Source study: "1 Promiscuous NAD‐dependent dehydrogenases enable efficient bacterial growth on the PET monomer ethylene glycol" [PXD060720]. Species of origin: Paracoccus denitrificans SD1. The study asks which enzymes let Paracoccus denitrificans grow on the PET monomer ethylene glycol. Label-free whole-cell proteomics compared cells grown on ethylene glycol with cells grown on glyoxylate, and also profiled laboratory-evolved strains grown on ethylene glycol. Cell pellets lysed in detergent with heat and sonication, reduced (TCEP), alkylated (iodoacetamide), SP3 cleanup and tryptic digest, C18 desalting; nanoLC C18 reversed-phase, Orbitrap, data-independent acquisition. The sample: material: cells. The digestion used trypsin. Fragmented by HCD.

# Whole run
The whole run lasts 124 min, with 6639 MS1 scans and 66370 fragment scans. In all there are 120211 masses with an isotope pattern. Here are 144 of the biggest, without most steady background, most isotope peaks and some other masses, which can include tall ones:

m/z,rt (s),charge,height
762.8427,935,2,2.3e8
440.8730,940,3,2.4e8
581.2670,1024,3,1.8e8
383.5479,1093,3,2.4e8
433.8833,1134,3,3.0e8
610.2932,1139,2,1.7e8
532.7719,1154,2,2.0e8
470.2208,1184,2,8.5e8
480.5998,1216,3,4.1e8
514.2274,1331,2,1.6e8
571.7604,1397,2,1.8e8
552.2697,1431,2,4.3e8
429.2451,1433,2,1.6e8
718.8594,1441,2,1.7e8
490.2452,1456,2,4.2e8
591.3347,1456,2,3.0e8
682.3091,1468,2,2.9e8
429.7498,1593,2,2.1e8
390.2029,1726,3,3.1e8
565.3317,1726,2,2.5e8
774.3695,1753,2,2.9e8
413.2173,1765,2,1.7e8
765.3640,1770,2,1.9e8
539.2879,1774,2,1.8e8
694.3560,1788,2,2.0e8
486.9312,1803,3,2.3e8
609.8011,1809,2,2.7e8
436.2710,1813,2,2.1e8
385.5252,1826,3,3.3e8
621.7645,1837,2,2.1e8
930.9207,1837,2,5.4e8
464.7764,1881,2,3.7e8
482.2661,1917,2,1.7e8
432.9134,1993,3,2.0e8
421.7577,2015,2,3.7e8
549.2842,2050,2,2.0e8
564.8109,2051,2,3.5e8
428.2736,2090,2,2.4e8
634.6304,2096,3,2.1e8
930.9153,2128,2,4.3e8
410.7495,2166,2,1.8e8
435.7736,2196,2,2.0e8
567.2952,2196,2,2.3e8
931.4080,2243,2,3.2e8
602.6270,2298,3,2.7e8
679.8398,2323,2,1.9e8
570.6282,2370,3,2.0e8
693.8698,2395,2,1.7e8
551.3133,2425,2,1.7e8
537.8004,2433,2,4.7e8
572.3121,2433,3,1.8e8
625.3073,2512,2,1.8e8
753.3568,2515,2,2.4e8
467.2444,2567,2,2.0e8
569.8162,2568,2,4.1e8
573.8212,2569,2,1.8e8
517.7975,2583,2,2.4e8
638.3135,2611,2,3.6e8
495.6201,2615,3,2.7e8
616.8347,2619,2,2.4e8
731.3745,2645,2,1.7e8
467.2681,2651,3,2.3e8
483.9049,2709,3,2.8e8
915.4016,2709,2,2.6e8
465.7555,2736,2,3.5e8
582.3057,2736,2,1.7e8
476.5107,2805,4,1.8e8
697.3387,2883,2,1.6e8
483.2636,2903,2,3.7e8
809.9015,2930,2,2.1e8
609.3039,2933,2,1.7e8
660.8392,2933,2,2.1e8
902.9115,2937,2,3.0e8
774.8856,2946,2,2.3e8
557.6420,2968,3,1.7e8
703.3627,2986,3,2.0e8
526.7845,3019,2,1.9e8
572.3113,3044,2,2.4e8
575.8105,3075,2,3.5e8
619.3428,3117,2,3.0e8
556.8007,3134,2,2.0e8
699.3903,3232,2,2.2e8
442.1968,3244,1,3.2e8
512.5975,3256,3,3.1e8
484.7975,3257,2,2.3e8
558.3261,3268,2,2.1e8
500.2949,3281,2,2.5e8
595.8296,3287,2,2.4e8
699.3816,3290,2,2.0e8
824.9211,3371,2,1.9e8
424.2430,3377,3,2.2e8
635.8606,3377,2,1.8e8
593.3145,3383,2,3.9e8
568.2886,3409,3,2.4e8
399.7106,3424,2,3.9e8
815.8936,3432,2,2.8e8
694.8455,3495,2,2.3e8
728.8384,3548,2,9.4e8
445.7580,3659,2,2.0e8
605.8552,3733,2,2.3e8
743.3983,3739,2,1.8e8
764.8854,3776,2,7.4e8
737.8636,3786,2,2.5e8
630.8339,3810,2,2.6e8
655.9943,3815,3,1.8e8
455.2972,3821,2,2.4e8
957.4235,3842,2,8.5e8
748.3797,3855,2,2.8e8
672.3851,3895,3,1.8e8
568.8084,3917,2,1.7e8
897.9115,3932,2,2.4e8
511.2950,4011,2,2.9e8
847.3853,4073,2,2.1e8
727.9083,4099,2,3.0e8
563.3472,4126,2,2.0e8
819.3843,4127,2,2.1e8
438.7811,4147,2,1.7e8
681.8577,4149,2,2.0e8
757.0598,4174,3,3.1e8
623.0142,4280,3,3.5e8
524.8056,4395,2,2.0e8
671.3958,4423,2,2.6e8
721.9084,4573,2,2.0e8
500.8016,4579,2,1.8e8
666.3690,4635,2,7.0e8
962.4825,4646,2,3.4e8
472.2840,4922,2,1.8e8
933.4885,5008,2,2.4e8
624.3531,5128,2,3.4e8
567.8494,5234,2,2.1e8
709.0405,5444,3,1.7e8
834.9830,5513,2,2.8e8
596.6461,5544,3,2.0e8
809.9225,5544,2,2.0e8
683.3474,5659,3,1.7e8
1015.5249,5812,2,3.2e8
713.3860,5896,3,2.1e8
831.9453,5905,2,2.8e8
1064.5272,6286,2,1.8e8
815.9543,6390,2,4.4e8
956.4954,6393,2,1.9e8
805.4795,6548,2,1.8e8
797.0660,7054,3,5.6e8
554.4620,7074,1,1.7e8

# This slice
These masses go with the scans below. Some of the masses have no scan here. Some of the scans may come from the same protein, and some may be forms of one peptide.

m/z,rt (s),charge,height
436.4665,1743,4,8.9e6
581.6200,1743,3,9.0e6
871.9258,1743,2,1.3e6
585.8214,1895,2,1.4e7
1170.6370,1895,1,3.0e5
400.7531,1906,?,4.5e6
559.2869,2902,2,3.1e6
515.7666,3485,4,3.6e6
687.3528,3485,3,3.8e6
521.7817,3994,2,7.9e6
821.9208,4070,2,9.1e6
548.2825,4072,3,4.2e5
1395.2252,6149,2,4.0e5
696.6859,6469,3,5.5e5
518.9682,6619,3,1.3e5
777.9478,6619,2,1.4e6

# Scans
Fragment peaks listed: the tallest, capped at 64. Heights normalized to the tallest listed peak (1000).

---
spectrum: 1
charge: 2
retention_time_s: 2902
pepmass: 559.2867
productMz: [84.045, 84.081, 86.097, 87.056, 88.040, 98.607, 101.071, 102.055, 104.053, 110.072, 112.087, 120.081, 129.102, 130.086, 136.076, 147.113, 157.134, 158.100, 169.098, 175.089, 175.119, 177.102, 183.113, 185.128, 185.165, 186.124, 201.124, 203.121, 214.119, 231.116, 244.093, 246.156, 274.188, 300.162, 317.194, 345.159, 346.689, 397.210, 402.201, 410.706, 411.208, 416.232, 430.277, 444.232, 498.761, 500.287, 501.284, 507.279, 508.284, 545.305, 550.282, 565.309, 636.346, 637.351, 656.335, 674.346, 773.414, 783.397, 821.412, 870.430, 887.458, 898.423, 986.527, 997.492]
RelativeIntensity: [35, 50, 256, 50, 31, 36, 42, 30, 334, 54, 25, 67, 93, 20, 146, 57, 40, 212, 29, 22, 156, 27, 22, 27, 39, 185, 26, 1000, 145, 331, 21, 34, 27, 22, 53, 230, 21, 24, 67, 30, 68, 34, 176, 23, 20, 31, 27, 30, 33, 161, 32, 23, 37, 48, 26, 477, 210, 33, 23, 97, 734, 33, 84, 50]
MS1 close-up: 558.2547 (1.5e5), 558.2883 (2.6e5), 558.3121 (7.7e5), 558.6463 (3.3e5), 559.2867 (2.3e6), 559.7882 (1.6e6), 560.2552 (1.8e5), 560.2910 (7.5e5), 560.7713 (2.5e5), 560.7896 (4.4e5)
Proposed sequence: MVNVEDLAAR (99%)
Protein: Carboxynorspermidine dehydrogenase (Pden_2955, A1B695)
Assignments:
mz,ion
84.045,immonium E-H2O
86.097,immonium L/I
87.056,immonium N
88.040,immonium D
102.055,immonium E
104.053,immonium M
112.087,immonium R-NH3
157.134,int. LA-CO
175.119,y1
185.128,int. LA
186.124,int. VN-CO
203.121,a2
214.119,int. VN
231.116,b2
246.156,y2
317.194,y3
345.159,b3
416.232,a4
430.277,y4
444.232,b4
545.305,y5
550.282,parent-H2O 2+
656.335,y6-H2O
674.346,y6
773.414,y7
870.430,y8-NH3
887.458,y8
986.527,y9

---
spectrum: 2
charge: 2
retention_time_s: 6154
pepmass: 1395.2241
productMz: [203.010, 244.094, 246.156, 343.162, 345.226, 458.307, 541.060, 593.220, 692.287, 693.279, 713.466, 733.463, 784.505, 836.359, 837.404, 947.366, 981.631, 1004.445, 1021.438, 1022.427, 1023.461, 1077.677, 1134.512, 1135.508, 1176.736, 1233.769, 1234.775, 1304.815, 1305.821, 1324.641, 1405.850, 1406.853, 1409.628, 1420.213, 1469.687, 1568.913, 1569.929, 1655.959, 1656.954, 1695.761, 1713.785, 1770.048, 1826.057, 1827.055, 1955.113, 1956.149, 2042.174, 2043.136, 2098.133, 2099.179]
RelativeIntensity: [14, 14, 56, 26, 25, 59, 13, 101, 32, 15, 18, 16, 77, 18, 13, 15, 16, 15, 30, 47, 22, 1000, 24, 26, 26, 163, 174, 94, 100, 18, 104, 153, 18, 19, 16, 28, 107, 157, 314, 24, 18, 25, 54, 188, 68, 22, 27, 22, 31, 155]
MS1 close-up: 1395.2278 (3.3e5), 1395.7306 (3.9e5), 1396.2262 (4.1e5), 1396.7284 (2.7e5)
Proposed sequence: DAYNEVGSQGISYTAGVPPVAAAILVAR (99%)
Protein: Carboxynorspermidine dehydrogenase (Pden_2955, A1B695)
Assignments:
mz,ion
244.094,int. NE
246.156,y2
343.162,int. NEV
345.226,y3
458.307,y4
593.220,b5
692.287,b6
713.466,y7
784.505,y8
947.366,b9-NH3
1077.677,y11
1134.512,b11
1135.508,b11 13C
1176.736,y12
1233.769,y13
1234.775,y13 13C
1304.815,y14
1305.821,y14 13C
1405.850,y15
1406.853,y15 13C
1568.913,y16
1655.959,y17
1695.761,b17-NH3
1826.057,y19

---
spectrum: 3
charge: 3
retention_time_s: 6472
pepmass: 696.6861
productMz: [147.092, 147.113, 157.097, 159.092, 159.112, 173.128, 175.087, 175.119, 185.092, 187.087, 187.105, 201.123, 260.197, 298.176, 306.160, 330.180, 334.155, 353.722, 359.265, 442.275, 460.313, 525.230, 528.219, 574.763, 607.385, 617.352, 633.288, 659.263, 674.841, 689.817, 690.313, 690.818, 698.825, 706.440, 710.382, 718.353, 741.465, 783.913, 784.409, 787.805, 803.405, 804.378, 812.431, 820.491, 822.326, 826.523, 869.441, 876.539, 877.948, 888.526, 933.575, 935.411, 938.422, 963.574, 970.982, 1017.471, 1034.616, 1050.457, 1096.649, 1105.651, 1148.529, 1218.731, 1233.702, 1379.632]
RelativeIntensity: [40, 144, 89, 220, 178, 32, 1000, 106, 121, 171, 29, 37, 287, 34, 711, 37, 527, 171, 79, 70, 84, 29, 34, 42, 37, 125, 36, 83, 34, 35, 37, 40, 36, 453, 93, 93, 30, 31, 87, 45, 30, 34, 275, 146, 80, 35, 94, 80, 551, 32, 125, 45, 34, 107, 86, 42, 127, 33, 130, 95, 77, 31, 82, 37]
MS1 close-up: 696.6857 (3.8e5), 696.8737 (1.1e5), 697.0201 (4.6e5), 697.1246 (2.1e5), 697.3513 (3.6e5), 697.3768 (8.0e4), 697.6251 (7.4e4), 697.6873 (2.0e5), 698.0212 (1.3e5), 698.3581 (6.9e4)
Proposed sequence: FWMGFGEHYINVFTVLK (99%)
Protein: Carboxynorspermidine dehydrogenase (Pden_2955, A1B695)
Assignments:
mz,ion
147.113,y1
159.092,immonium W
173.128,int. TV-CO
201.123,int. TV
260.197,y2
306.160,a2
334.155,b2
359.265,y3
460.313,y4
607.385,y5
617.352,y10 2+
706.440,y6
710.382,y12 2+
783.913,y13 2+
812.431,y14 2+
820.491,y7
869.441,y15-NH3 2+
877.948,y15 2+
933.575,y8
970.982,y16 2+
1096.649,y9
1233.702,y10

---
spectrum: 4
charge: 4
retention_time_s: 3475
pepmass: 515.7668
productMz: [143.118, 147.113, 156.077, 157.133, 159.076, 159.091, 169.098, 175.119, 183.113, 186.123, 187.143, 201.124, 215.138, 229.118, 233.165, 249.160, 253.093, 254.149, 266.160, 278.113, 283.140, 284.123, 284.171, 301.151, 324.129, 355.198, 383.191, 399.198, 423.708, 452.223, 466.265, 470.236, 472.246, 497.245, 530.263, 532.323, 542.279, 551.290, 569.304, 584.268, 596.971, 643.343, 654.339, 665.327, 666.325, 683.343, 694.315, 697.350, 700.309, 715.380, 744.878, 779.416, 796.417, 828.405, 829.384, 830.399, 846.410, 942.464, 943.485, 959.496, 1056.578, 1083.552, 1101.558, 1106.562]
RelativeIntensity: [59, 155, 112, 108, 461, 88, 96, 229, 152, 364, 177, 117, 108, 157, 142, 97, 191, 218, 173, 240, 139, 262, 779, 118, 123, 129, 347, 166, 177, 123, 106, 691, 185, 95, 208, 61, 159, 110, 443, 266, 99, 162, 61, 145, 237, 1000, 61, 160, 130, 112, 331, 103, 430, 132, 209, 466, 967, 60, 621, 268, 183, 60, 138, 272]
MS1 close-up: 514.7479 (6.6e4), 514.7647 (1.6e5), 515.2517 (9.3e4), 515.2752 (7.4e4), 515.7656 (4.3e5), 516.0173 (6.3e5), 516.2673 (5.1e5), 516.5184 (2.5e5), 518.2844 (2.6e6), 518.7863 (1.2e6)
Proposed sequence: GTLDGKPGEVFIYNVADHK (99%)
Protein: Carboxynorspermidine dehydrogenase (Pden_2955, A1B695)
Assignments:
mz,ion
147.113,y1
159.076,b2
186.123,int. GK
187.143,int. TL-CO
201.124,int. LD-CO
215.138,int. TL
229.118,int. LD
253.093,int. DH
254.149,b3-H2O
266.160,y2-H2O
278.113,int. YN
284.123,int. PGE
284.171,y2
301.151,int. DGK
324.129,int. ADH
383.191,int. PGEV
399.198,y3
423.708,y7 2+
452.223,y4-H2O
470.236,y4
530.263,int. PGEVF
542.279,b11-H2O 2+
569.304,y5
596.971,y16 3+
643.343,int. PGEVFI
666.325,y6-NH3
683.343,y6
744.878,y13 2+
828.405,y7-H2O
829.384,y7-NH3
846.410,y7
942.464,y8-NH3
959.496,y8
1083.552,b11-H2O
1101.558,b11
1106.562,y9

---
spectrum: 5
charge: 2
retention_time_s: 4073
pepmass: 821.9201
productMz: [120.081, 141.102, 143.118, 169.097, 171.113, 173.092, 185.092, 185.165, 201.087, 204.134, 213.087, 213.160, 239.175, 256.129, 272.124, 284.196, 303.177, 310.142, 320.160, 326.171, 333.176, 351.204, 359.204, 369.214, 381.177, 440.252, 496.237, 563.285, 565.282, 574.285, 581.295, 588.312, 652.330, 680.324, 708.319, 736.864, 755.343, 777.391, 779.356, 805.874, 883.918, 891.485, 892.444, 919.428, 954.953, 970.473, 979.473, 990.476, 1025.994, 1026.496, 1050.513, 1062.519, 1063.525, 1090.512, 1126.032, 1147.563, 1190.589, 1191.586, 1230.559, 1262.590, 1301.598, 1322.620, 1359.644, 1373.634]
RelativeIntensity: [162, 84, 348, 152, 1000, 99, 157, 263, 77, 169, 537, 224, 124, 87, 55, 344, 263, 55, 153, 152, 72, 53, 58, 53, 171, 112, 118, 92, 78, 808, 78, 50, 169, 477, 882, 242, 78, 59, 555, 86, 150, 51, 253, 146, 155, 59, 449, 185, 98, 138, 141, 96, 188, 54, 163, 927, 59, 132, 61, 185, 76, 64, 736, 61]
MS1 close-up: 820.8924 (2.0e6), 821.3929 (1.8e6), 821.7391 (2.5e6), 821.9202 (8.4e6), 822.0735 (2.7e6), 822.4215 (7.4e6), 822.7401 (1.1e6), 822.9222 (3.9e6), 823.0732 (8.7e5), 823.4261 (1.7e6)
Proposed sequence: AVLPDPASLAPDYEGK (99%)
Protein: Carboxynorspermidine dehydrogenase (Pden_2955, A1B695)
Assignments:
mz,ion
141.102,int. PA-CO
143.118,a2
169.097,int. PA
171.113,b2
185.092,int. PD-CO
185.165,int. VL-CO
204.134,y2
213.087,int. PD
213.160,int. VL
256.129,int. PAS
284.196,b3
310.142,int. PDP
326.171,int. LPD
333.176,y3
369.214,int. PASL
381.177,int. PDPA
440.252,int. PASLA
496.237,y4
565.282,y11-H2O 2+
574.285,y11 2+
581.295,int. PDPASL
680.324,y13 2+
708.319,y6
736.864,y14 2+
777.391,y15-H2O 2+
779.356,y7
892.444,y8
979.473,y9
1050.513,y10
1147.563,y11
1262.590,y12
1359.644,y13
Probable co-eluting peptide: TAFMQGDLSTVMSPR, charge 2, m/z 820.89; its peaks: b2 173.092, b3 320.160, y3 359.204, y10 1062.519, y11 1190.589

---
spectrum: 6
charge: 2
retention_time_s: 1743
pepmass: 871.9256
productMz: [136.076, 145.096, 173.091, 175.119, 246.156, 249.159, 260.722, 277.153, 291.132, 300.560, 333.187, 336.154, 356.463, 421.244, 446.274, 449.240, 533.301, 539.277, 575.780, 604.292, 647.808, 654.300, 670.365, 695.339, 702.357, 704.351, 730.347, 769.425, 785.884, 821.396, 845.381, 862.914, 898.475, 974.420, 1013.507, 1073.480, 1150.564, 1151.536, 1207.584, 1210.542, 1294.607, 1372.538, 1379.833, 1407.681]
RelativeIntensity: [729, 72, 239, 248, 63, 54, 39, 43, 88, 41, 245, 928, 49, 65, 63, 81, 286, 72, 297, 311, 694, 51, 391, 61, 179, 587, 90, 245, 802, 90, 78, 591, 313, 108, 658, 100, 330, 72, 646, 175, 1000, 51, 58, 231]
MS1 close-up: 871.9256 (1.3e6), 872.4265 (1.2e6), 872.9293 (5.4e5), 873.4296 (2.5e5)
Proposed sequence: TAYLSGHDEVHSLSAR (99%)
Protein: Carboxynorspermidine dehydrogenase (Pden_2955, A1B695)
Assignments:
mz,ion
136.076,immonium Y
145.096,a2
173.091,b2
175.119,y1
246.156,y2
249.159,int. YL-CO
277.153,int. YL
333.187,y3
336.154,b3
421.244,a4
446.274,y4
449.240,b4
533.301,y5
575.780,y10 2+
604.292,y11 2+
647.808,y12 2+
670.365,y6
695.339,y13-H2O 2+
702.357,a7
704.351,y13 2+
730.347,b7
769.425,y7
785.884,y14 2+
821.396,y15 2+
845.381,b8
862.914,parent-H2O 2+
898.475,y8
974.420,b9
1013.507,y9
1073.480,b10
1150.564,y10
1207.584,y11
1210.542,b11
1294.607,y12
1407.681,y13

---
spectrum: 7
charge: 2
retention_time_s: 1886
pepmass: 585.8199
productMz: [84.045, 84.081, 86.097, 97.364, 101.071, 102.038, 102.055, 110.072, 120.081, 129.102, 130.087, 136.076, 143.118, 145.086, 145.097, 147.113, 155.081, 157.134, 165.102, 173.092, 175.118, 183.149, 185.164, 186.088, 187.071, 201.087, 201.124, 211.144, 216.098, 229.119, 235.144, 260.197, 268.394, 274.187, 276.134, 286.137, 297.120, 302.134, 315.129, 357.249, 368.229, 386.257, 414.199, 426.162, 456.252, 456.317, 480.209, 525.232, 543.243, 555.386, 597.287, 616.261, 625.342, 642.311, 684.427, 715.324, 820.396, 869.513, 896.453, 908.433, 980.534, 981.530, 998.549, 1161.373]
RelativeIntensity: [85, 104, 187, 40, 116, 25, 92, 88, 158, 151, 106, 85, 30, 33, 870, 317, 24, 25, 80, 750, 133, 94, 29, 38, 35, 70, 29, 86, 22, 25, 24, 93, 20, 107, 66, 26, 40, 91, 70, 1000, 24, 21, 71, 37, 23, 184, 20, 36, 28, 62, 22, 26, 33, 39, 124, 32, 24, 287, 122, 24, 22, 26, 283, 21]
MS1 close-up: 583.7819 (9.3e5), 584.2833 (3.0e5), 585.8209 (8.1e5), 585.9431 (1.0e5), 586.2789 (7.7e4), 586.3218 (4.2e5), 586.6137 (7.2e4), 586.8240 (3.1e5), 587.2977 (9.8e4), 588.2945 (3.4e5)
Proposed sequence: TAEGQEVVPLK (99%)
Protein: Carboxynorspermidine dehydrogenase (Pden_2955, A1B695)
Assignments:
mz,ion
84.045,immonium E-H2O
84.081,immonium K-NH3
86.097,immonium L/I
101.071,immonium Q
102.055,immonium E
129.102,y1-H2O
130.087,y1-NH3
145.097,a2
147.113,y1
155.081,b2-H2O
173.092,b2
183.149,int. PL-CO
186.088,int. GQ
187.071,int. EG
201.087,int. AE
201.124,int. EV-CO
211.144,int. PL
229.119,int. EV
260.197,y2
297.120,int. EGQ-H2O
302.134,b3
315.129,int. EGQ
357.249,y3
414.199,int. GQEV
456.317,y4
555.386,y5
616.261,b6
684.427,y6
715.324,b7
869.513,y8
980.534,y9-H2O
981.530,y9-NH3
998.549,y9

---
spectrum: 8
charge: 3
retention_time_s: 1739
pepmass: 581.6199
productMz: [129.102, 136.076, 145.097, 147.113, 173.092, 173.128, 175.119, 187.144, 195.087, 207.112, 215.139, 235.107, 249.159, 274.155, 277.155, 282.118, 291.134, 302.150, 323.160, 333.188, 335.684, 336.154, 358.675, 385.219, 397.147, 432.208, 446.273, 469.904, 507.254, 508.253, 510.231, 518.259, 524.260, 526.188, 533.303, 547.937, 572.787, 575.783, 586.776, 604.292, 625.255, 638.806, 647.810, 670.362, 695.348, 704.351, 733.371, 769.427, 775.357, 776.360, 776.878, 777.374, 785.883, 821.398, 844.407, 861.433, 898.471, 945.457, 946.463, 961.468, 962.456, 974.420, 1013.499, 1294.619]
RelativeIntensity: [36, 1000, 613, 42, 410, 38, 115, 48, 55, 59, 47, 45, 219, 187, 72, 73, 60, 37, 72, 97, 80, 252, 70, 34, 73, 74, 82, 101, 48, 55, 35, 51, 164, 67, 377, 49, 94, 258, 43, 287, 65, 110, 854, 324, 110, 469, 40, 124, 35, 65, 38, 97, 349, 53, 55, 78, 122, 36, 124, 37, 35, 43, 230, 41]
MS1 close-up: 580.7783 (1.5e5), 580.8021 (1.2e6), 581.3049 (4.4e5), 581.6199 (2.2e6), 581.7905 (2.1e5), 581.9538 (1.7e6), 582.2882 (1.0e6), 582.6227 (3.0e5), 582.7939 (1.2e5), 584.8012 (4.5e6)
The same neutral mass as scan 6, in a different charge state and at about the same time. The peaks in common include scan 6's y9, y10 2+, y11 2+, y12, y12 2+, y13 2+, y14 2+ and y15 2+.
Proposed sequence: TAYLSGHDEVHSLSAR (99%)
Protein: Carboxynorspermidine dehydrogenase (Pden_2955, A1B695)
Assignments:
mz,ion
136.076,immonium Y
145.097,a2
173.092,b2
175.119,y1
195.087,int. GH
207.112,int. AY-CO
235.107,int. AY
249.159,int. YL-CO
277.155,int. YL
282.118,int. SGH
333.188,y3
335.684,y6 2+
336.154,b3
385.219,y7 2+
397.147,int. SGHD
446.273,y4
469.904,y13 3+
507.254,y9 2+
518.259,b5-H2O
524.260,y14 3+
533.303,y5
547.937,y15 3+
575.783,y10 2+
604.292,y11 2+
638.806,y12-H2O 2+
647.810,y12 2+
670.362,y6
695.348,y13-H2O 2+
704.351,y13 2+
769.427,y7
776.878,y14-H2O 2+
777.374,y14-NH3 2+
785.883,y14 2+
821.398,y15 2+
898.471,y8
974.420,b9
1013.499,y9
1294.619,y12

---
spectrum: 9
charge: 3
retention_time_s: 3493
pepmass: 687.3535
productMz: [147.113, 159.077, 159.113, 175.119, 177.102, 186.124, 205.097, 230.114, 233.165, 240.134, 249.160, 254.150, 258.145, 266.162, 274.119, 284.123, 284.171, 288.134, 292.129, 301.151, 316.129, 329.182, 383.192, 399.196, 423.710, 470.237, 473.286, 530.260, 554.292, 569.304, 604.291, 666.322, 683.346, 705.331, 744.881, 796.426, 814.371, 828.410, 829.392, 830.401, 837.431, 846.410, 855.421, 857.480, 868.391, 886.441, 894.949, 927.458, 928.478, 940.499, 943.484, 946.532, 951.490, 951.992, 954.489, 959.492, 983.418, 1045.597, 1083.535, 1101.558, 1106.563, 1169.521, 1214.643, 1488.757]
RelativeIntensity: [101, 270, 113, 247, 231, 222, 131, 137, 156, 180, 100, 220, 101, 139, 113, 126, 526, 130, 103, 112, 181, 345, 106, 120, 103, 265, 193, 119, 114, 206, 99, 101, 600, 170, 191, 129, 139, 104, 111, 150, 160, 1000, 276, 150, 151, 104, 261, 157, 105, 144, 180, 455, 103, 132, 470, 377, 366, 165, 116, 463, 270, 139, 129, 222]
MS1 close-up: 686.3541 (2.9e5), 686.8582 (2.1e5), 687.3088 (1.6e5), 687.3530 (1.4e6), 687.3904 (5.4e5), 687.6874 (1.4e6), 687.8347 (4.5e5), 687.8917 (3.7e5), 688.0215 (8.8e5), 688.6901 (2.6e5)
The same neutral mass as scan 4, in a different charge state and at about the same time. The peaks in common include scan 4's y4, y5, y6, y7, y7 2+, y8, y9 and y13 2+.
Proposed sequence: GTLDGKPGEVFIYNVADHK (99%)
Protein: Carboxynorspermidine dehydrogenase (Pden_2955, A1B695)
Assignments:
mz,ion
147.113,y1
159.077,b2
186.124,int. GK
254.150,b3-H2O
266.162,y2-H2O
284.123,int. PGE
284.171,y2
301.151,int. DGK
383.192,int. PGEV
399.196,y3
423.710,y7 2+
470.237,y4
530.260,int. PGEVF
554.292,b6-H2O
569.304,y5
666.322,y6-NH3
683.346,y6
744.881,y13 2+
829.392,y7-NH3
837.431,y15 2+
846.410,y7
855.421,b9
886.441,y16-NH3 2+
894.949,y16 2+
951.490,y17 2+
951.992,y17 2+ 13C
954.489,b10
959.492,y8
1101.558,b11
1106.563,y9
1214.643,b12
1488.757,y13

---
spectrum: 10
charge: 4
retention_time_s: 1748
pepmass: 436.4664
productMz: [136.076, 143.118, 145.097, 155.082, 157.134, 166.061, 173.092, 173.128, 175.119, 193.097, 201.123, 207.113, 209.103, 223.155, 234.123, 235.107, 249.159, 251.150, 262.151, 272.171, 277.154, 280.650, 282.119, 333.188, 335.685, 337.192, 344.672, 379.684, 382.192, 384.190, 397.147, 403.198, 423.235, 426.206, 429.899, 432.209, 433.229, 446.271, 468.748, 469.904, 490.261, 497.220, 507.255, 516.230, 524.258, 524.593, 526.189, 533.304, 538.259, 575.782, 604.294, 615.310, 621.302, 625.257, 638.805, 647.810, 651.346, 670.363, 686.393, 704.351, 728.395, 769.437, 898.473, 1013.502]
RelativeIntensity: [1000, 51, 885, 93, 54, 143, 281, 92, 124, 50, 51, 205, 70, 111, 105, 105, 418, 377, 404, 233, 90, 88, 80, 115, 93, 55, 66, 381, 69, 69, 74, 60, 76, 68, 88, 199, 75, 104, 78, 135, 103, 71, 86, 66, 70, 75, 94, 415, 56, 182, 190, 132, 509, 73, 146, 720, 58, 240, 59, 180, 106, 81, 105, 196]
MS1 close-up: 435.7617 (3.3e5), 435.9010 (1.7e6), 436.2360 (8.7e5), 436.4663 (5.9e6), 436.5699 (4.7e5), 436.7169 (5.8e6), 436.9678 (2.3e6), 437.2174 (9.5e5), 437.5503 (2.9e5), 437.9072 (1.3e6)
Same neutral mass as scan 6, at another charge and at about the same time. Recurring here: that scan's y6, y7, y8, y9, y10 2+, y11 2+, y12 2+ and y13 2+.
Proposed sequence: TAYLSGHDEVHSLSAR (99%)
Protein: Carboxynorspermidine dehydrogenase (Pden_2955, A1B695)
Assignments:
mz,ion
136.076,immonium Y
145.097,a2
155.082,b2-H2O
173.092,b2
173.128,int. LS-CO
175.119,y1
201.123,int. LS
207.113,int. AY-CO
235.107,int. AY
249.159,int. YL-CO
277.154,int. YL
282.119,int. SGH
333.188,y3
335.685,y6 2+
384.190,y10 3+
397.147,int. SGHD
403.198,y11 3+
432.209,y12 3+
446.271,y4
469.904,y13 3+
507.255,y9 2+
524.258,y14 3+
524.593,y14 3+ 13C
533.304,y5
575.782,y10 2+
604.294,y11 2+
638.805,y12-H2O 2+
647.810,y12 2+
670.363,y6
704.351,y13 2+
769.437,y7
898.473,y8
1013.502,y9

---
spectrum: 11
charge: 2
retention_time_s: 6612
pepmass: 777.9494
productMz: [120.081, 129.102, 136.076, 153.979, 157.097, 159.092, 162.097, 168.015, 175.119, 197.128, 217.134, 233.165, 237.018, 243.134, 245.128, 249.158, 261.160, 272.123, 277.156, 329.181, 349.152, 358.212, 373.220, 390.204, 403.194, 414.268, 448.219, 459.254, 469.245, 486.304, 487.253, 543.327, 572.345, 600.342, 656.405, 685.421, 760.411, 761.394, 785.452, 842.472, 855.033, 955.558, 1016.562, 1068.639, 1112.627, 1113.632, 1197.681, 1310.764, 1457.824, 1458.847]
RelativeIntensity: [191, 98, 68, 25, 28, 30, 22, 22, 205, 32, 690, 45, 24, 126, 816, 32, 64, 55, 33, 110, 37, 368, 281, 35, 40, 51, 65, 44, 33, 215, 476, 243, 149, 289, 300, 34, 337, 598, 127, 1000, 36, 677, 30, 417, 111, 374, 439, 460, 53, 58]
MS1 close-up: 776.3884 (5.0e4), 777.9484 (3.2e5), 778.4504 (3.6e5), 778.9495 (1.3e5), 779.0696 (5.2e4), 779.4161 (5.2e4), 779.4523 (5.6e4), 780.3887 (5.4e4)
Proposed sequence: PFLELLGELGLPTR (99%)
Protein: Carboxynorspermidine dehydrogenase (Pden_2955, A1B695)
Assignments:
mz,ion
120.081,immonium F
175.119,y1
217.134,a2
233.165,int. FL-CO
243.134,int. LE
245.128,b2
261.160,int. FL
358.212,b3
373.220,y3
390.204,int. FLE
469.245,b4-H2O
486.304,y4
487.253,b4
543.327,y5
572.345,a5
600.342,b5
656.405,y6
785.452,y7
842.472,y8
955.558,y9
1068.639,y10
1197.681,y11
1310.764,y12
1457.824,y13

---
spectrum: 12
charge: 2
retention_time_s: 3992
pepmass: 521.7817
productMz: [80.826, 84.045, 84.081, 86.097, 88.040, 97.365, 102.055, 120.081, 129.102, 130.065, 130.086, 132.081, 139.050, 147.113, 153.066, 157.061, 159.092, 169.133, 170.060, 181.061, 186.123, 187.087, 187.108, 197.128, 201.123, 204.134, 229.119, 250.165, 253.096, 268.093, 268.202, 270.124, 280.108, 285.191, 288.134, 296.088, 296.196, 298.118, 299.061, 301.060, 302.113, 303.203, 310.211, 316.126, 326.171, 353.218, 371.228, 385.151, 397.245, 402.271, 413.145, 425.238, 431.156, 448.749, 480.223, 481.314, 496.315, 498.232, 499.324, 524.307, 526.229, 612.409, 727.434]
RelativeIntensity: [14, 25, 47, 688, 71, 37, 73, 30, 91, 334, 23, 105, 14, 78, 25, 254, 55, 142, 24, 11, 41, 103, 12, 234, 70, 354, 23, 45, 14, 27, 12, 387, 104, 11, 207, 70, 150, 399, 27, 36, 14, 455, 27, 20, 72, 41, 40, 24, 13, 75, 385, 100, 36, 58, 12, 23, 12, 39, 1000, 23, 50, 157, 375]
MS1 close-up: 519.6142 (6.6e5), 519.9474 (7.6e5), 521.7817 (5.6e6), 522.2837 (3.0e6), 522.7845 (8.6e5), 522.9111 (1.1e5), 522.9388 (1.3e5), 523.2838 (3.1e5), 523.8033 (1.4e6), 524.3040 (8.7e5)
Proposed sequence: EWDLPVVGK (99%)
Protein: Carboxynorspermidine dehydrogenase (Pden_2955, A1B695)
Assignments:
mz,ion
84.045,immonium E-H2O
84.081,immonium K-NH3
86.097,immonium L/I
88.040,immonium D
102.055,a1
129.102,y1-H2O
130.086,y1-NH3
147.113,y1
159.092,immonium W
169.133,int. PV-CO
186.123,y2-H2O
187.108,y2-NH3
197.128,int. PV
201.123,int. DL-CO
204.134,y2
229.119,int. DL
250.165,y5 2+
285.191,y3-H2O
288.134,a2
296.196,int. PVV
298.118,b2-H2O
302.113,int. WD
303.203,y3
310.211,int. LPV
316.126,b2
326.171,int. DLP
353.218,int. PVVG
402.271,y4
413.145,b3-H2O
425.238,int. DLPV
431.156,b3
448.749,y8-NH3 2+
499.324,y5
526.229,b4-H2O
612.409,y6
727.434,y7

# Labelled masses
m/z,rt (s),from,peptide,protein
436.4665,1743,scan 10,TAYLSGHDEVHSLSAR,Carboxynorspermidine dehydrogenase (A1B695)
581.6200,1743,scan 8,TAYLSGHDEVHSLSAR,Carboxynorspermidine dehydrogenase (A1B695)
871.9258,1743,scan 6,TAYLSGHDEVHSLSAR,Carboxynorspermidine dehydrogenase (A1B695)
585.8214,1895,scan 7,TAEGQEVVPLK,Carboxynorspermidine dehydrogenase (A1B695)
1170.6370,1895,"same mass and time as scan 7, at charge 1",TAEGQEVVPLK,Carboxynorspermidine dehydrogenase (A1B695)
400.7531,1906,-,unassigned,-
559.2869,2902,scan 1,MVNVEDLAAR,Carboxynorspermidine dehydrogenase (A1B695)
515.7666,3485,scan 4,GTLDGKPGEVFIYNVADHK,Carboxynorspermidine dehydrogenase (A1B695)
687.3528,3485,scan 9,GTLDGKPGEVFIYNVADHK,Carboxynorspermidine dehydrogenase (A1B695)
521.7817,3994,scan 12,EWDLPVVGK,Carboxynorspermidine dehydrogenase (A1B695)
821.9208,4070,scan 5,AVLPDPASLAPDYEGK,Carboxynorspermidine dehydrogenase (A1B695)
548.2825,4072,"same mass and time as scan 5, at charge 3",AVLPDPASLAPDYEGK,Carboxynorspermidine dehydrogenase (A1B695)
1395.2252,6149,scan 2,DAYNEVGSQGISYTAGVPPVAAAILVAR,Carboxynorspermidine dehydrogenase (A1B695)
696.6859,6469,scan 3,FWMGFGEHYINVFTVLK,Carboxynorspermidine dehydrogenase (A1B695)
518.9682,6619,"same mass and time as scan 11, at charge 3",PFLELLGELGLPTR,Carboxynorspermidine dehydrogenase (A1B695)
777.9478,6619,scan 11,PFLELLGELGLPTR,Carboxynorspermidine dehydrogenase (A1B695)

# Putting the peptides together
- Scans 1, 2, 3, 4, 5, 6, 7, 8, 9, 10, 11 and 12: 9 peptides of Carboxynorspermidine dehydrogenase (Pden_2955, A1B695). These scans cover residues 221-229, 231-246, 254-270, 282-292, 296-311, 320-366 and 374-397 of its 407 residues.